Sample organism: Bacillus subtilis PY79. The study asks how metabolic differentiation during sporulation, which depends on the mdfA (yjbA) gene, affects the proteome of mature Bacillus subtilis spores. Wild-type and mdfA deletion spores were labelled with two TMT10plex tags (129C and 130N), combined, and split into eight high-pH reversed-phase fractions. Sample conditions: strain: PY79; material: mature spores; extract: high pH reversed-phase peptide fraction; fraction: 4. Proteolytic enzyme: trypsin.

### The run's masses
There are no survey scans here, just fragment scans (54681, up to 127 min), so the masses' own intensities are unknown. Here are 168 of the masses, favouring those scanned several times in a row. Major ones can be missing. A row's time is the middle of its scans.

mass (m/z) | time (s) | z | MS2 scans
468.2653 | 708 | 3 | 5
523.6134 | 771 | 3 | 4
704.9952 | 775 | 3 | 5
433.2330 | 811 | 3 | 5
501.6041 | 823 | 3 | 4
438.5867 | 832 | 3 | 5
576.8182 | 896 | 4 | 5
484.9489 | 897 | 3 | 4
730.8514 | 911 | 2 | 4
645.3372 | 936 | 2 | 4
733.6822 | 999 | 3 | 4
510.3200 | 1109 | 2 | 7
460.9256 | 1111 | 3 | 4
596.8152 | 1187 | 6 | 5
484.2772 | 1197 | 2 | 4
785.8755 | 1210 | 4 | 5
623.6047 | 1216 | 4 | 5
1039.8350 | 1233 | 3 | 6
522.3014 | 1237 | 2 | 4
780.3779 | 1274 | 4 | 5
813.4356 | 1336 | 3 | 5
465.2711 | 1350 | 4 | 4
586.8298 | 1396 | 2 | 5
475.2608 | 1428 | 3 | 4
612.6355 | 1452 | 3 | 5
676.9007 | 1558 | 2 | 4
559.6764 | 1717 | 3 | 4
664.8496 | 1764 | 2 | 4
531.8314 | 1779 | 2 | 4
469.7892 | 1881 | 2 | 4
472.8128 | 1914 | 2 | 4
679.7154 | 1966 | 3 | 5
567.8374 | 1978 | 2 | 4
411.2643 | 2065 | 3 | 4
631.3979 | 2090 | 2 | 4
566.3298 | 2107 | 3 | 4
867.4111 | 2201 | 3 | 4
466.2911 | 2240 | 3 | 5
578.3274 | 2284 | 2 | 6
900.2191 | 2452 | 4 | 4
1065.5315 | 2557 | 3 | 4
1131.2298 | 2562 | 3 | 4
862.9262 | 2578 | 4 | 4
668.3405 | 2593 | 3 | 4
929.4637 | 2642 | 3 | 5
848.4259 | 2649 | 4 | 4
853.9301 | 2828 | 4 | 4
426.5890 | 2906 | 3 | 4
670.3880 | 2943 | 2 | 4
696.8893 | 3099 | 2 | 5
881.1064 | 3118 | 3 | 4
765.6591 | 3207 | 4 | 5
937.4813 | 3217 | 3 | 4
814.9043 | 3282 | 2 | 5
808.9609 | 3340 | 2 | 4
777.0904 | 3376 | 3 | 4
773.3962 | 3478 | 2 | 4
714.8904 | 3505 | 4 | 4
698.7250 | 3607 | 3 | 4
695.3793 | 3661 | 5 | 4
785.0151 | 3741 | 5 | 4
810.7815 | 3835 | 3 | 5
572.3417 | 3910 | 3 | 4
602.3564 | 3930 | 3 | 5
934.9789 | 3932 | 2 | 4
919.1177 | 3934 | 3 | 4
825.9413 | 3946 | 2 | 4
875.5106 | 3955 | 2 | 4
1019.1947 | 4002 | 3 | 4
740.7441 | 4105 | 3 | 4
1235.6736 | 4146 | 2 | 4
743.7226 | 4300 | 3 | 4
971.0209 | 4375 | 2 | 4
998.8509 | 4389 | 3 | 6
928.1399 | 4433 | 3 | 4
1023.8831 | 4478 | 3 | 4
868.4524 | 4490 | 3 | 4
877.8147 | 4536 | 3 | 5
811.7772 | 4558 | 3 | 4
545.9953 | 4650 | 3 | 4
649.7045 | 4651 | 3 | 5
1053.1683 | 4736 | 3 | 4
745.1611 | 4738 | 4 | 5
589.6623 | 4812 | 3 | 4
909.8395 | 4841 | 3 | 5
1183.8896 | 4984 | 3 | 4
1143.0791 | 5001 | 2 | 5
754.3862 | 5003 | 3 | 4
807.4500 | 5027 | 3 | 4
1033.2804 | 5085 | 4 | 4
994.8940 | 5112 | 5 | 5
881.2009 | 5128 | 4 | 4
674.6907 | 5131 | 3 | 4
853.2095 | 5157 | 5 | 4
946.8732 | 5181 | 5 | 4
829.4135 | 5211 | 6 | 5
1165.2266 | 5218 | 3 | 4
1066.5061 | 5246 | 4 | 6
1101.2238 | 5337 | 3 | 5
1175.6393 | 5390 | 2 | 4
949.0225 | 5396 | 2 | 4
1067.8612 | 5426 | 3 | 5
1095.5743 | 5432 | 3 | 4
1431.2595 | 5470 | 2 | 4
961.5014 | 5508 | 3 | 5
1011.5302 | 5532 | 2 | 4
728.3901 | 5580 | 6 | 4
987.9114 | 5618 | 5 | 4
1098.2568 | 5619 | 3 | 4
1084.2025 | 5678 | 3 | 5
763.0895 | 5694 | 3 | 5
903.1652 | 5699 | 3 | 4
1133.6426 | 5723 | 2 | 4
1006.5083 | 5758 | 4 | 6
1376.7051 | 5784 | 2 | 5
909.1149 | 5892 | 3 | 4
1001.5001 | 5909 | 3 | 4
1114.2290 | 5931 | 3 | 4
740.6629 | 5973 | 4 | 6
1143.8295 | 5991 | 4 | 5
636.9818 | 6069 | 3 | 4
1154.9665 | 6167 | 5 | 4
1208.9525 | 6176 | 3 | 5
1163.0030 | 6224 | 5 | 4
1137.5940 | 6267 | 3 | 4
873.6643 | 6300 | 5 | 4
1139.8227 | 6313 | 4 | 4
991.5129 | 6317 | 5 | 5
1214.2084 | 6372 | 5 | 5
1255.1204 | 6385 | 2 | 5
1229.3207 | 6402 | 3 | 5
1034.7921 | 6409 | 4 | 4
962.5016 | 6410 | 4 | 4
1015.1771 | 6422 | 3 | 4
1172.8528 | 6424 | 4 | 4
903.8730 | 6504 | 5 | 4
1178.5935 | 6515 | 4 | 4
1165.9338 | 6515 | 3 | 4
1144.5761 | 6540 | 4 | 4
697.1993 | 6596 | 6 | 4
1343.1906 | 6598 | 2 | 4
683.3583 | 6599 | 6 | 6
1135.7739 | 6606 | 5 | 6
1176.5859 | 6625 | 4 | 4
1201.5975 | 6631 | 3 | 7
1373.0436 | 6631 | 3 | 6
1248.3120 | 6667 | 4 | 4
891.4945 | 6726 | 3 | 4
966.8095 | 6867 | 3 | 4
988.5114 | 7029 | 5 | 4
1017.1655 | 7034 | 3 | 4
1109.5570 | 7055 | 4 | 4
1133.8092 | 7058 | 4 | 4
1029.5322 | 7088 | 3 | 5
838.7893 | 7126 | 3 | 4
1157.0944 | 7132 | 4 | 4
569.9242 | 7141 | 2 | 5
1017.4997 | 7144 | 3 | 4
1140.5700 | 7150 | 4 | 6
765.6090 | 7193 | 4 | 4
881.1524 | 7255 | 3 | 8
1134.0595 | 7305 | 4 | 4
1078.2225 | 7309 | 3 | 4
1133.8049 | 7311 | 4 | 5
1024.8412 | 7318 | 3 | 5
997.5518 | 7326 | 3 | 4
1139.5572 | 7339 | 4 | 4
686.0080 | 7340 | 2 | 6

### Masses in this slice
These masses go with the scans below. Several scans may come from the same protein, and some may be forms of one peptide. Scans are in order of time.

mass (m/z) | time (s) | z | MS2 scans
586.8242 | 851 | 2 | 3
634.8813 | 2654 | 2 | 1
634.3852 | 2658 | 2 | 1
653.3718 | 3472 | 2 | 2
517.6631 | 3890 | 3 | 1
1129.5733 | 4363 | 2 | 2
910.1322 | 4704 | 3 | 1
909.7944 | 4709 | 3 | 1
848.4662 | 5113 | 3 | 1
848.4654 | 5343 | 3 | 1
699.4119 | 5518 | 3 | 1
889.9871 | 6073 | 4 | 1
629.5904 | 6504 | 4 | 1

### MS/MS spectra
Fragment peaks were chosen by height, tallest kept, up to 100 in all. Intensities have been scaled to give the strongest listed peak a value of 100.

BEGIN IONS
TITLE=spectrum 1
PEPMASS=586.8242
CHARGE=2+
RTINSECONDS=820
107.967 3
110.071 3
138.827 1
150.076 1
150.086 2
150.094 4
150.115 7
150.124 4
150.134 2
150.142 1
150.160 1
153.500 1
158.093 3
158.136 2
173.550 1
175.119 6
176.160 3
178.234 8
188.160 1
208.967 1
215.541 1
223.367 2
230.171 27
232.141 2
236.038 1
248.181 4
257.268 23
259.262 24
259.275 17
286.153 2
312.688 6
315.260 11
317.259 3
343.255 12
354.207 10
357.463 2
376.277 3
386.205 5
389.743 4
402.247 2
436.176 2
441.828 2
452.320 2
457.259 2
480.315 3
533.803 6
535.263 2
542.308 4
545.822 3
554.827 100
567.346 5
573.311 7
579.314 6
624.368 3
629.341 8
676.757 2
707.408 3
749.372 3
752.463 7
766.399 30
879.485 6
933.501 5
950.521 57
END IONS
Ranking:
1. [+229.1629]-IHSGM[+15.9949]VAGR	0.90
From: Phenolic acid decarboxylase PadC (padC, O07006)
Fragment matches: 175.119 = y1, 232.141 = y2, 402.247 = y4, 343.255 = b1, 480.315 = b2, 567.346 = b3, 624.368 = b4, 312.688 = b4++, 386.205 = b5++, 158.093 = y1-NH3, 286.153 = y3-NH3, 542.308 = y6-CH4SO, 629.341 = y7-CH4SO, 766.399 = y8-CH4SO, 707.408 = b5-CH4SO, 315.260 = a1, 452.320 = a2, 554.827 = prec-CH4SO++, 110.071 = imm. H, 230.171 = cleaved tag

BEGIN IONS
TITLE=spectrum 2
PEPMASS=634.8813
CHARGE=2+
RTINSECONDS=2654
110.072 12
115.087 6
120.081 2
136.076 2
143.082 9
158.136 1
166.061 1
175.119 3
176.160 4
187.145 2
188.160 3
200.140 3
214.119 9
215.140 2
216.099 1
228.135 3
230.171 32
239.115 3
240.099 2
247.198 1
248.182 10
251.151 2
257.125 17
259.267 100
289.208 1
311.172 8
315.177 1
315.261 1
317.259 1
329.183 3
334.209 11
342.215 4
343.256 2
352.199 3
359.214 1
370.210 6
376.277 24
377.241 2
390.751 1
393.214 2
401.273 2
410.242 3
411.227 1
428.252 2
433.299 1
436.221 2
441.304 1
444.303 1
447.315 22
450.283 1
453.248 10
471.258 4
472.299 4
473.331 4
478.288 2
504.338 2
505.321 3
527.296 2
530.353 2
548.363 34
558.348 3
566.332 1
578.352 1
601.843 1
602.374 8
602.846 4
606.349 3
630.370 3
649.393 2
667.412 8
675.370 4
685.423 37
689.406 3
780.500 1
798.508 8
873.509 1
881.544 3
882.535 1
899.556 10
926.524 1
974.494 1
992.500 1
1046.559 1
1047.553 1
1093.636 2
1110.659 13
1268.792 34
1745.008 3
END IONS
Ranking: not identified

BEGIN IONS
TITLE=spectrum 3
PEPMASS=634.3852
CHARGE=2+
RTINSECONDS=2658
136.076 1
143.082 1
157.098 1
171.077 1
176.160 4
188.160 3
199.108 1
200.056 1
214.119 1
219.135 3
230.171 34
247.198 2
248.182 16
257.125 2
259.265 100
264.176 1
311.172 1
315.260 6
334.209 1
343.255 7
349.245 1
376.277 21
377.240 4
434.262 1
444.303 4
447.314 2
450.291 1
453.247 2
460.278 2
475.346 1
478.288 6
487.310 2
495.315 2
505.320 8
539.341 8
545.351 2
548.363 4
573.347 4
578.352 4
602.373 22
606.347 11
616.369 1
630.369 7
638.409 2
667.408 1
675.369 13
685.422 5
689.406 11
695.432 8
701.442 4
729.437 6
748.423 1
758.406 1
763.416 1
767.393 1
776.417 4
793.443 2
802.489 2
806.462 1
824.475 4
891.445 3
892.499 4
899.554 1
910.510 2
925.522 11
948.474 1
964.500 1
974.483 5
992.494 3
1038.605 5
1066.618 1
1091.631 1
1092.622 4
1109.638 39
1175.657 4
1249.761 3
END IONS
Ranking:
1. [+229.1629]-LTEGVYK[+229.1629]	0.99
From: Phenolic acid decarboxylase PadC (padC, O07006)
Fragment matches: 376.277 = y1, 539.341 = y2, 638.409 = y3, 695.432 = y4, 824.475 = y5, 925.522 = y6, 343.255 = b1, 444.303 = b2, 573.347 = b3, 630.369 = b4, 729.437 = b5, 892.499 = b6, 806.462 = y5-H2O, 315.260 = a1, 545.351 = a3, 602.373 = a4, 701.442 = a5, 136.076 = imm. Y, 230.171 = cleaved tag

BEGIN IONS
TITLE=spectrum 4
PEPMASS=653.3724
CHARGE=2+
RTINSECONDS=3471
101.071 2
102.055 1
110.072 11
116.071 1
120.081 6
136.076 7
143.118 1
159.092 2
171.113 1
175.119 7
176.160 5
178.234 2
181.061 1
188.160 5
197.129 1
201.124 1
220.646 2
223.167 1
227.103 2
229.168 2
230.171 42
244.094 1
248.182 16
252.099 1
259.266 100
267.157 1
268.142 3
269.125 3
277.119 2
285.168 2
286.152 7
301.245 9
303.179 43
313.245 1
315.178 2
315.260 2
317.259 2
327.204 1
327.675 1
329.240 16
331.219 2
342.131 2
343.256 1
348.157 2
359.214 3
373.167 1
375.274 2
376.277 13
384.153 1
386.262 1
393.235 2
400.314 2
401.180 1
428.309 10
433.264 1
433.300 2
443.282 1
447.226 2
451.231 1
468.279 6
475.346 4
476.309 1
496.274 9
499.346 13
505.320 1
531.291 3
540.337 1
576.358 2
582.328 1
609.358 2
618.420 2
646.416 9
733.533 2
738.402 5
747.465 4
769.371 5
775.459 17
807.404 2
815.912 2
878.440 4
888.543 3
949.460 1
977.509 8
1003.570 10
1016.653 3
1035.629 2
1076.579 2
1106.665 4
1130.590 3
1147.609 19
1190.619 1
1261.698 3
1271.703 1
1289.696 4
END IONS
Ranking:
1. [+229.1629]-VVAFEIDQR	0.99
From: Ribosomal RNA small subunit methyltransferase A (rsmA, P37468)
Fragment matches: 175.119 = y1, 303.179 = y2, 531.291 = y4, 807.404 = y6, 878.440 = y7, 977.509 = y8, 329.240 = b1, 428.309 = b2, 499.346 = b3, 646.416 = b4, 775.459 = b5, 888.543 = b6, 1003.570 = b7, 285.168 = y2-H2O, 286.152 = y2-NH3, 401.180 = y3-NH3, 301.245 = a1, 400.314 = a2, 618.420 = a4, 747.465 = a5, 348.157 = internal AFE, 447.226 = internal VAFE, 101.071 = imm. Q, 102.055 = imm. E, 120.081 = imm. F, 230.171 = cleaved tag

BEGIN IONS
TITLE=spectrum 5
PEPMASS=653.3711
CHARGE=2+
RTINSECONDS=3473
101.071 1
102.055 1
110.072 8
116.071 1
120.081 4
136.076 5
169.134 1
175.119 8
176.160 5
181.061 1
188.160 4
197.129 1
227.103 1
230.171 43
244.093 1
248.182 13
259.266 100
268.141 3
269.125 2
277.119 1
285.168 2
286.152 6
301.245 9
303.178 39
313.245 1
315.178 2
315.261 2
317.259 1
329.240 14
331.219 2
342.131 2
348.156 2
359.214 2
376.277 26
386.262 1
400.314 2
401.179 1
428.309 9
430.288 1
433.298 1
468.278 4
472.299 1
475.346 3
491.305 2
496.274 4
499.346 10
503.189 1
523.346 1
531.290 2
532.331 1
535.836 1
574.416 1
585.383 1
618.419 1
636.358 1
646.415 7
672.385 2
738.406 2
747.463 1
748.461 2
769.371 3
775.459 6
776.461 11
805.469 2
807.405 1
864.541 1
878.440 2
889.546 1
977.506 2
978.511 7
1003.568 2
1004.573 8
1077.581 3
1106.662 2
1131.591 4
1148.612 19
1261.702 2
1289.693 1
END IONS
The same precursor as scan 4 and at about the same time. The peaks in common include that scan's b5, b7, y1, y2, y4, y6, y7 and y8.
Ranking:
1. [+229.1629]-VVAFEIDQR	0.99
From: Ribosomal RNA small subunit methyltransferase A (rsmA, P37468)
Fragment matches: 175.119 = y1, 303.178 = y2, 531.290 = y4, 807.405 = y6, 878.440 = y7, 977.506 = y8, 329.240 = b1, 428.309 = b2, 499.346 = b3, 646.415 = b4, 775.459 = b5, 1003.568 = b7, 285.168 = y2-H2O, 286.152 = y2-NH3, 401.179 = y3-NH3, 301.245 = a1, 400.314 = a2, 618.419 = a4, 747.463 = a5, 348.156 = internal AFE, 101.071 = imm. Q, 102.055 = imm. E, 120.081 = imm. F, 230.171 = cleaved tag

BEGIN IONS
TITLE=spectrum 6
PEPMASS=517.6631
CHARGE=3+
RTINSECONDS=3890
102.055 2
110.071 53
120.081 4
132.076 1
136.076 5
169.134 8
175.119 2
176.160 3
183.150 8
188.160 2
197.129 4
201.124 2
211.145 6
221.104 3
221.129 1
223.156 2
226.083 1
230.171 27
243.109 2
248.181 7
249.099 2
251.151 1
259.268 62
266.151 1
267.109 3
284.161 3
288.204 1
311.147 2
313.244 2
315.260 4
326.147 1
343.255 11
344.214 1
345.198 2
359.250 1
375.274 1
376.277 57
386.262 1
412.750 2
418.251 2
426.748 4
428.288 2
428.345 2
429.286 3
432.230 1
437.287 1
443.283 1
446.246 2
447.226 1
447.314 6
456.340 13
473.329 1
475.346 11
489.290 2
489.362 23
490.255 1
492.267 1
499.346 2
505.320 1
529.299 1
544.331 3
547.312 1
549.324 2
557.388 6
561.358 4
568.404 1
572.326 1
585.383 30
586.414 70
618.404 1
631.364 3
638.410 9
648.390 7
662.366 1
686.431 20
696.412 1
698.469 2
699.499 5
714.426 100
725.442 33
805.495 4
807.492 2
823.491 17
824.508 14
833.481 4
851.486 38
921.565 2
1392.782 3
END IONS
Ranking:
1. [+229.1629]-LLEEHLPLK[+229.1629] at M+1	0.99
From: Ribosomal RNA small subunit methyltransferase A (rsmA, P37468)
Fragment matches: 376.277 = y1, 489.362 = y2, 586.414 = y3, 699.499 = y4, 343.255 = b1, 456.340 = b2, 585.383 = b3, 714.426 = b4, 851.486 = b5, 359.250 = y1-NH3, 568.404 = y3-H2O, 696.412 = b4-H2O, 833.481 = b5-H2O, 315.260 = a1, 428.345 = a2, 557.388 = a3, 686.431 = a4, 823.491 = a5, 183.150 = internal LP-CO, 211.145 = internal LP, 223.156 = internal HL-CO, 249.099 = internal EH-H2O, 251.151 = internal HL, 267.109 = internal EH, 102.055 = imm. E, 110.071 = imm. H, 230.171 = cleaved tag

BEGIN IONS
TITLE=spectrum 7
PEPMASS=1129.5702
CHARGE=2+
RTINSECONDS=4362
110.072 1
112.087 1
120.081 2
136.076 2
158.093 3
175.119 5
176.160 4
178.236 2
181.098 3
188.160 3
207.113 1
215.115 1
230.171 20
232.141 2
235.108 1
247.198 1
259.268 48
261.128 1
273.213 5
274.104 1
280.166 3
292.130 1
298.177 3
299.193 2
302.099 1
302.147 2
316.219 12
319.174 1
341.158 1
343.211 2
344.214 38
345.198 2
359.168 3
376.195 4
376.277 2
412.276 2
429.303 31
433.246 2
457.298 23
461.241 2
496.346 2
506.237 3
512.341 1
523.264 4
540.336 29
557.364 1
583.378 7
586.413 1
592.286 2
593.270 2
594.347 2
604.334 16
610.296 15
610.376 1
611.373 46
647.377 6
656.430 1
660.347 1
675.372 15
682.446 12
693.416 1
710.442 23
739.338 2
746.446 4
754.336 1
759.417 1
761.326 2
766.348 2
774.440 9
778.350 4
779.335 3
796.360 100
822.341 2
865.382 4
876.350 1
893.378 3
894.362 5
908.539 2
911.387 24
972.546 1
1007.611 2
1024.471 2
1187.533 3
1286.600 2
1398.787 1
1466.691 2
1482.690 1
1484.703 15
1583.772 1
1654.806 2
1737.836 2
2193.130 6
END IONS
Ranking: unknown

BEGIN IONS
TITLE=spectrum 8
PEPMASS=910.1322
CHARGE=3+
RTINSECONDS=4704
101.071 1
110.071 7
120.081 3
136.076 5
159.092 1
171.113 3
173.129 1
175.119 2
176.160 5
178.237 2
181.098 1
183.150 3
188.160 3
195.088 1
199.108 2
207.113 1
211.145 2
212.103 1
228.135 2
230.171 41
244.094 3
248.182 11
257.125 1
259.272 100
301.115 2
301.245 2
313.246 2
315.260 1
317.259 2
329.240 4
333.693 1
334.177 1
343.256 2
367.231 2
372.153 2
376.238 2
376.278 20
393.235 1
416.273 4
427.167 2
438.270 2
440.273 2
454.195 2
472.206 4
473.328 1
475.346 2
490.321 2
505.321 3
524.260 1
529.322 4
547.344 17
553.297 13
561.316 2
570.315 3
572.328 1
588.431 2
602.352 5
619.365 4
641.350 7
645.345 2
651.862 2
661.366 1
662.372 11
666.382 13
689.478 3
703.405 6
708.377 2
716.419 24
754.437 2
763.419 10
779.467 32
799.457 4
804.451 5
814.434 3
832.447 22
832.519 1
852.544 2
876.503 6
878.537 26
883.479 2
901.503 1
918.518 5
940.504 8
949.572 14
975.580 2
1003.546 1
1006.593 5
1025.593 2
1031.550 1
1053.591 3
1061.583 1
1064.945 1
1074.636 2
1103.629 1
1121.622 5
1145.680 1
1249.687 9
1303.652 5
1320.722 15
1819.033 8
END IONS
Ranking:
1. [+229.1629]-VSWTEPTGTDVSLNFM[+15.9949]PNEK[+229.1629] at M+2	0.95
From: Phenolic acid decarboxylase PadC (padC, O07006)
Fragment matches: 376.278 = y1, 505.321 = y2, 619.365 = y3, 716.419 = y4, 329.240 = b1, 416.273 = b2, 602.352 = b3, 703.405 = b4, 832.447 = b5, 1303.652 = b10, 799.457 = y5-CH4SO, 814.434 = b5-H2O, 301.245 = a1, 804.451 = a5, 120.081 = imm. F, 159.092 = imm. W, 230.171 = cleaved tag

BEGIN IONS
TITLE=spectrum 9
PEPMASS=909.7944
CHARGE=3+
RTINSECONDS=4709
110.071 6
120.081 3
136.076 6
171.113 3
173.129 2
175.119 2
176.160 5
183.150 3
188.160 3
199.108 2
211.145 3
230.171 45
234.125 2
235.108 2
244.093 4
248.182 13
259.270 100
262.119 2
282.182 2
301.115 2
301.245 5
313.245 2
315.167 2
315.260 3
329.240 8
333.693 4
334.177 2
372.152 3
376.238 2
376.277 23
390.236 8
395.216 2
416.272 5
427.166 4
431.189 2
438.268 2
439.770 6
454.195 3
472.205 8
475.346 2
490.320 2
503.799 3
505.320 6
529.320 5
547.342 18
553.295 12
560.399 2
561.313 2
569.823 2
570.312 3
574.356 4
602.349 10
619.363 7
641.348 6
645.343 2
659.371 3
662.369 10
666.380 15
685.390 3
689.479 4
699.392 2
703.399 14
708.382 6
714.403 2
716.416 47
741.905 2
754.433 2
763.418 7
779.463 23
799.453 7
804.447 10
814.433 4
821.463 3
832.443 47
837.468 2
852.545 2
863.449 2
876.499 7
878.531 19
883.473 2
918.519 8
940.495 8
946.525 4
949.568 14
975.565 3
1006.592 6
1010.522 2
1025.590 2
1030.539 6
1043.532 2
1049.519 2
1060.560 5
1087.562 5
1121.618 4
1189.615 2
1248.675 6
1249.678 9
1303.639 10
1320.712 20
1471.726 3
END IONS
Ranking:
1. [+229.1629]-VSWTEPTGTDVSLNFM[+15.9949]PNEK[+229.1629] at M+1	0.75
2. [+229.1629]-VSWTEPTGTDVSLN[+0.9840]FM[+15.9949]PNEK[+229.1629]	0.20
Either deamidation, or the instrument picked a heavier isotope.
From: Phenolic acid decarboxylase PadC (padC, O07006)
Fragment matches, assuming the first: 376.277 = y1, 505.320 = y2, 619.363 = y3, 716.416 = y4, 863.449 = y5, 1010.522 = y6, 329.240 = b1, 416.272 = b2, 602.349 = b3, 703.399 = b4, 832.443 = b5, 1030.539 = b7, 1087.562 = b8, 1303.639 = b10, 699.392 = y4-NH3, 799.453 = y5-CH4SO, 946.525 = y6-CH4SO, 1060.560 = y7-CH4SO, 685.390 = b4-H2O, 814.433 = b5-H2O, 1471.726 = b12-H2O, 301.245 = a1, 574.356 = a3, 804.447 = a5, 315.167 = internal SLN, 472.205 = internal PTGTD, 120.081 = imm. F, 230.171 = cleaved tag

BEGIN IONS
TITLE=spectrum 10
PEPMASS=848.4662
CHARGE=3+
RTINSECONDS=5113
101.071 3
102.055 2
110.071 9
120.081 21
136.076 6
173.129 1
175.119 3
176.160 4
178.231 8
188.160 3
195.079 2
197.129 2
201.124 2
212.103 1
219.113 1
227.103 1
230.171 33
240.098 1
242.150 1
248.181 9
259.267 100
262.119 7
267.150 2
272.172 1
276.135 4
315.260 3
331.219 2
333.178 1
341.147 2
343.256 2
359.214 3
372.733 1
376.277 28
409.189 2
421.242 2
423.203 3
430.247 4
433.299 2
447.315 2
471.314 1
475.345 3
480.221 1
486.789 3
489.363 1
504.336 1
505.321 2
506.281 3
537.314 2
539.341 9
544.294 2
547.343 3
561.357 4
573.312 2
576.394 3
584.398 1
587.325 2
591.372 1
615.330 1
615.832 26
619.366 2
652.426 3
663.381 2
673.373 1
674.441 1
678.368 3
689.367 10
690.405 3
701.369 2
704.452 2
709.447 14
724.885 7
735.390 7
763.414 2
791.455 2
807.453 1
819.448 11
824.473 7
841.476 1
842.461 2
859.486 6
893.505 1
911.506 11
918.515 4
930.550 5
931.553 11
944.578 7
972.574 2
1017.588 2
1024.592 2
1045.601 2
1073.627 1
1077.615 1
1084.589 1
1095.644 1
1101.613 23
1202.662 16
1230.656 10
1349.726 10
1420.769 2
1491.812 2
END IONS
Ranking:
1. [+229.1629]-RGESLSIEEFAALSN[+0.9840]GLYK[+229.1629]	0.99
From: Ribosomal RNA small subunit methyltransferase A (rsmA, P37468)
Fragment matches: 376.277 = y1, 539.341 = y2, 652.426 = y3, 709.447 = y4, 824.473 = y5, 911.506 = y6, 1024.592 = y7, 859.486 = b6, 430.247 = b6++, 972.574 = b7, 486.789 = b7++, 1101.613 = b8, 1230.656 = b9, 615.832 = b9++, 689.367 = b10++, 724.885 = b11++, 807.453 = y5-NH3, 1077.615 = y8-H2O, 841.476 = b6-H2O, 421.242 = b6-H2O++, 1084.589 = b8-NH3, 944.578 = a7, 1202.662 = a9, 842.461 = prec-H2O+++, 102.055 = imm. E, 120.081 = imm. F, 136.076 = imm. Y, 230.171 = cleaved tag

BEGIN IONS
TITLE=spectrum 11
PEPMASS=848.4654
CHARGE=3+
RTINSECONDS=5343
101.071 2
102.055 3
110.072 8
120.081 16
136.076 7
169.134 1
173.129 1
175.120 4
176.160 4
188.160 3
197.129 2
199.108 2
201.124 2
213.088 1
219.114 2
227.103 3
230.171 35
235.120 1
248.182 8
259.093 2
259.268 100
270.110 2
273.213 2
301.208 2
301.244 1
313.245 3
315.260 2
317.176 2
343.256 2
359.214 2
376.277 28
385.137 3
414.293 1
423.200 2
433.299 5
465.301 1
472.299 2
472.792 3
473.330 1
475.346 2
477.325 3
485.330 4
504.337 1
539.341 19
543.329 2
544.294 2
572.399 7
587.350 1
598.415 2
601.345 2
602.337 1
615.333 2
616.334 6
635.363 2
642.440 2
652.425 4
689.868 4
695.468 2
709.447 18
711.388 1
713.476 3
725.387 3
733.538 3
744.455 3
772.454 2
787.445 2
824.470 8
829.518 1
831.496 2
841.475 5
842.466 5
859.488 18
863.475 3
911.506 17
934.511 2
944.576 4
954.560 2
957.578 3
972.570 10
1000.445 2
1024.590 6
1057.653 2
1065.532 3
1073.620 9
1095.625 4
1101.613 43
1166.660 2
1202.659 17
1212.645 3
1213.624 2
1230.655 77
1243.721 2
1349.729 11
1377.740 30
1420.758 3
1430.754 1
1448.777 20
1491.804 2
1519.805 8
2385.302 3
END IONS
The same precursor as scan 10, but 4 min later. The peaks in common include that scan's b9, y1, y2, y3, y4, y5, y6 and y7.
Ranking:
1. [+229.1629]-RGESLSIEEFAALSN[+0.9840]GLYK[+229.1629]	0.99
From: Ribosomal RNA small subunit methyltransferase A (rsmA, P37468)
Fragment matches: 376.277 = y1, 539.341 = y2, 652.425 = y3, 709.447 = y4, 824.470 = y5, 911.506 = y6, 1024.590 = y7, 1095.625 = y8, 1166.660 = y9, 772.454 = b5, 859.488 = b6, 972.570 = b7, 1101.613 = b8, 1230.655 = b9, 1519.805 = b12, 841.475 = b6-H2O, 954.560 = b7-H2O, 1212.645 = b9-H2O, 1213.624 = b9-NH3, 1430.754 = b11-H2O, 744.455 = a5, 831.496 = a6, 944.576 = a7, 1073.620 = a8, 1202.659 = a9, 1491.804 = a12, 842.466 = prec-H2O+++, 173.129 = internal SL-CO, 201.124 = internal SL, 219.114 = internal FA, 259.093 = internal EE, 102.055 = imm. E, 120.081 = imm. F, 136.076 = imm. Y, 230.171 = cleaved tag

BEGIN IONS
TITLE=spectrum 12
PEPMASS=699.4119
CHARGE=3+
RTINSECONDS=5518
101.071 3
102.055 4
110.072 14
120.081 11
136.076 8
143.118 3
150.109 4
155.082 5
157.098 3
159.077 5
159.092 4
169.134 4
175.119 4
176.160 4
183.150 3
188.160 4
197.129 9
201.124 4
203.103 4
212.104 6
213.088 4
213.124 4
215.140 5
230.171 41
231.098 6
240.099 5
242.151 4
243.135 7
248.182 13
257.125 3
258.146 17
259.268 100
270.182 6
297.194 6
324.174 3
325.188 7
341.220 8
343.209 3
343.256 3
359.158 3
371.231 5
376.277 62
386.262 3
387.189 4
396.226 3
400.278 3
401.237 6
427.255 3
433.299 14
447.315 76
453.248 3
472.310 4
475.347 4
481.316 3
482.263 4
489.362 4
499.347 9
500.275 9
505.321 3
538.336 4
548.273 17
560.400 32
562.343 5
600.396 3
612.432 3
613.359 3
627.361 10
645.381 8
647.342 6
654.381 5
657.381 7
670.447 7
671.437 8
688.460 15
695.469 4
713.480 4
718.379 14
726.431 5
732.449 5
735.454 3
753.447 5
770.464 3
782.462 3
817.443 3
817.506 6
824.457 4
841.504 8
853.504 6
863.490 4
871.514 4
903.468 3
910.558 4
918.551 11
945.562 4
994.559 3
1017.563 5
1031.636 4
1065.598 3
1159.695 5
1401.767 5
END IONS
Ranking:
1. TGVIEIGPGIGALTEQLAK[+229.1629]	0.99
From: Ribosomal RNA small subunit methyltransferase A (rsmA, P37468)
Fragment matches: 376.277 = y1, 447.315 = y2, 560.400 = y3, 688.460 = y4, 817.506 = y5, 918.551 = y6, 1031.636 = y7, 1159.695 = y9, 159.077 = b2, 258.146 = b3, 371.231 = b4, 500.275 = b5, 613.359 = b6, 824.457 = b9, 994.559 = b11, 1065.598 = b12, 670.447 = y4-H2O, 671.437 = y4-NH3, 482.263 = b5-H2O, 212.104 = internal GPG, 242.151 = internal IGA, 270.182 = internal GVI, 325.188 = internal IGPG, 359.158 = internal TEQ, 396.226 = internal PGIGA, 101.071 = imm. Q, 102.055 = imm. E, 230.171 = cleaved tag

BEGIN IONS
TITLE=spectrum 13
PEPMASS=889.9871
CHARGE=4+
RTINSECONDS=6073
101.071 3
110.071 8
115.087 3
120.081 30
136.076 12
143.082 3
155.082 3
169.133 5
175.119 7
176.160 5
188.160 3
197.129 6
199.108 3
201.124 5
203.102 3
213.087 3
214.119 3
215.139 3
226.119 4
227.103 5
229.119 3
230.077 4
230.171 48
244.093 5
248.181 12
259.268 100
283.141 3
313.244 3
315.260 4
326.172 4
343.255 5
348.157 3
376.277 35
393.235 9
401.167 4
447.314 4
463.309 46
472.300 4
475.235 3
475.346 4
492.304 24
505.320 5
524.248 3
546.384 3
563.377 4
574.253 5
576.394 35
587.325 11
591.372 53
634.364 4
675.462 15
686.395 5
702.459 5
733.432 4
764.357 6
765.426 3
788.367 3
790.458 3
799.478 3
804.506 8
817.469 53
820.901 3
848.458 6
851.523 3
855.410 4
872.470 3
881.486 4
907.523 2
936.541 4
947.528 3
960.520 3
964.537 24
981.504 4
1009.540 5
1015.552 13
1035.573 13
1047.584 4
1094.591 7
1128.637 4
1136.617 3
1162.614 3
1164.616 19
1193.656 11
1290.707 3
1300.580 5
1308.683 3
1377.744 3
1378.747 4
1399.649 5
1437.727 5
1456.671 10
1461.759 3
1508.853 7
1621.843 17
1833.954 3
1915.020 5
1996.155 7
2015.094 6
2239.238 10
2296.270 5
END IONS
Ranking:
1. [+229.1629]-YVVPEFAEITFLK[+229.1629]NEGVDNEEVISK[+229.1629]	0.99
From: Phenolic acid decarboxylase PadC (padC, O07006)
Fragment matches: 376.277 = y1, 463.309 = y2, 576.394 = y3, 675.462 = y4, 804.506 = y5, 1047.584 = y7, 1162.614 = y8, 393.235 = b1, 492.304 = b2, 591.372 = b3, 817.469 = b5, 964.537 = b6, 1035.573 = b7, 1164.616 = b8, 1378.747 = b10, 1996.155 = b13, 2239.238 = b15, 2296.270 = b16, 563.377 = a3, 936.541 = a6, 1136.617 = a8, 169.133 = internal VP-CO, 197.129 = internal VP, 199.108 = internal PE-CO, 201.124 = internal IS, 215.139 = internal IT, 227.103 = internal PE, 229.119 = internal EV, 230.077 = internal DN, 244.093 = internal NE, 326.172 = internal VPE, 348.157 = internal EFA, 401.167 = internal EGVD, 574.253 = internal PEFAE, 120.081 = imm. F, 136.076 = imm. Y, 230.171 = cleaved tag

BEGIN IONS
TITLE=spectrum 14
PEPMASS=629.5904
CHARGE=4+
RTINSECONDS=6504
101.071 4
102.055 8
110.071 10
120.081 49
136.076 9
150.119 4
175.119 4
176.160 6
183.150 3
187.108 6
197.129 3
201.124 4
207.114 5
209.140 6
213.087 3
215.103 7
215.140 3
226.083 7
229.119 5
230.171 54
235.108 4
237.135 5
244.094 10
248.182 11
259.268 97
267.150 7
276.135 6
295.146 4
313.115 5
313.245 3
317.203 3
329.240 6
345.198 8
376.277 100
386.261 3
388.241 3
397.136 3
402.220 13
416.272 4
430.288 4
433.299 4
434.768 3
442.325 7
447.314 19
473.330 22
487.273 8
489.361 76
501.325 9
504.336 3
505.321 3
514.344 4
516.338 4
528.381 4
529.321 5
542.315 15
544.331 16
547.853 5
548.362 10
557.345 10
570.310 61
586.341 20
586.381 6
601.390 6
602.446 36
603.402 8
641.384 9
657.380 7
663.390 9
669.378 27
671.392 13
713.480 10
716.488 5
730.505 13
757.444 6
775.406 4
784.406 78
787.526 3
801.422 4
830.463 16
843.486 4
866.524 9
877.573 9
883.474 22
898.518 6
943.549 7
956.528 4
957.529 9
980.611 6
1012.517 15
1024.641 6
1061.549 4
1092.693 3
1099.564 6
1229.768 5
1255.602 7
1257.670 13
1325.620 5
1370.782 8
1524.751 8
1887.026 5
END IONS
Ranking:
1. [+229.1629]-DGPAVDVENESFFFQLIK[+229.1629] at M+2	0.98
From: Ribosomal RNA small subunit methyltransferase A (rsmA, P37468)
Fragment matches: 376.277 = y1, 489.361 = y2, 602.446 = y3, 730.505 = y4, 877.573 = y5, 1024.641 = y6, 345.198 = b1, 402.220 = b2, 570.310 = b4, 669.378 = b5, 784.406 = b6, 883.474 = b7, 1012.517 = b8, 1255.602 = b10, 713.480 = y4-NH3, 1325.620 = b11-NH3, 317.203 = a1, 542.315 = a4, 641.384 = a5, 187.108 = internal VD-CO, 201.124 = internal VE-CO, 207.114 = internal SF-CO, 215.103 = internal VD, 226.083 = internal EN-H2O, 229.119 = internal VE, 235.108 = internal SF, 244.094 = internal EN, 267.150 = internal FF-CO, 276.135 = internal FQ, 295.146 = internal FF, 101.071 = imm. Q, 102.055 = imm. E, 120.081 = imm. F, 230.171 = cleaved tag

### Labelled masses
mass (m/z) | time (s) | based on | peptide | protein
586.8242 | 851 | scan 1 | [+229.1629]-IHSGM[+15.9949]VAGR | padC
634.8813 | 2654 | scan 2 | unlabelled | -
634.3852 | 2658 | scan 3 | [+229.1629]-LTEGVYK[+229.1629] | padC
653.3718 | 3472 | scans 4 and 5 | [+229.1629]-VVAFEIDQR | rsmA
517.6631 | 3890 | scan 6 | [+229.1629]-LLEEHLPLK[+229.1629] at M+1 | rsmA
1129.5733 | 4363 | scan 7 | unlabelled | -
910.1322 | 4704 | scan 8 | [+229.1629]-VSWTEPTGTDVSLNFM[+15.9949]PNEK[+229.1629] at M+2 | padC
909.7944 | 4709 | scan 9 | [+229.1629]-VSWTEPTGTDVSLNFM[+15.9949]PNEK[+229.1629] at M+1 (uncertain) | padC
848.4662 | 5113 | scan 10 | [+229.1629]-RGESLSIEEFAALSN[+0.9840]GLYK[+229.1629] | rsmA
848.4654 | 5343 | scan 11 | [+229.1629]-RGESLSIEEFAALSN[+0.9840]GLYK[+229.1629] | rsmA
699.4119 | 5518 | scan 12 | TGVIEIGPGIGALTEQLAK[+229.1629] | rsmA
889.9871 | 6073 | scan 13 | [+229.1629]-YVVPEFAEITFLK[+229.1629]NEGVDNEEVISK[+229.1629] | padC
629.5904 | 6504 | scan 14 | [+229.1629]-DGPAVDVENESFFFQLIK[+229.1629] at M+2 | rsmA

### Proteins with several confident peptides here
- Scans 1, 3, 8, 9 and 13: 4 peptides of Phenolic acid decarboxylase PadC (padC, O07006). These scans cover residues 33-41, 53-79 and 122-146 of its 161 residues.
- Scans 4, 5, 6, 10, 11, 12 and 14: 5 peptides of Ribosomal RNA small subunit methyltransferase A (rsmA, P37468). These scans cover residues 50-68, 73-81, 140-148, 212-229 and 271-289 of its 292 residues.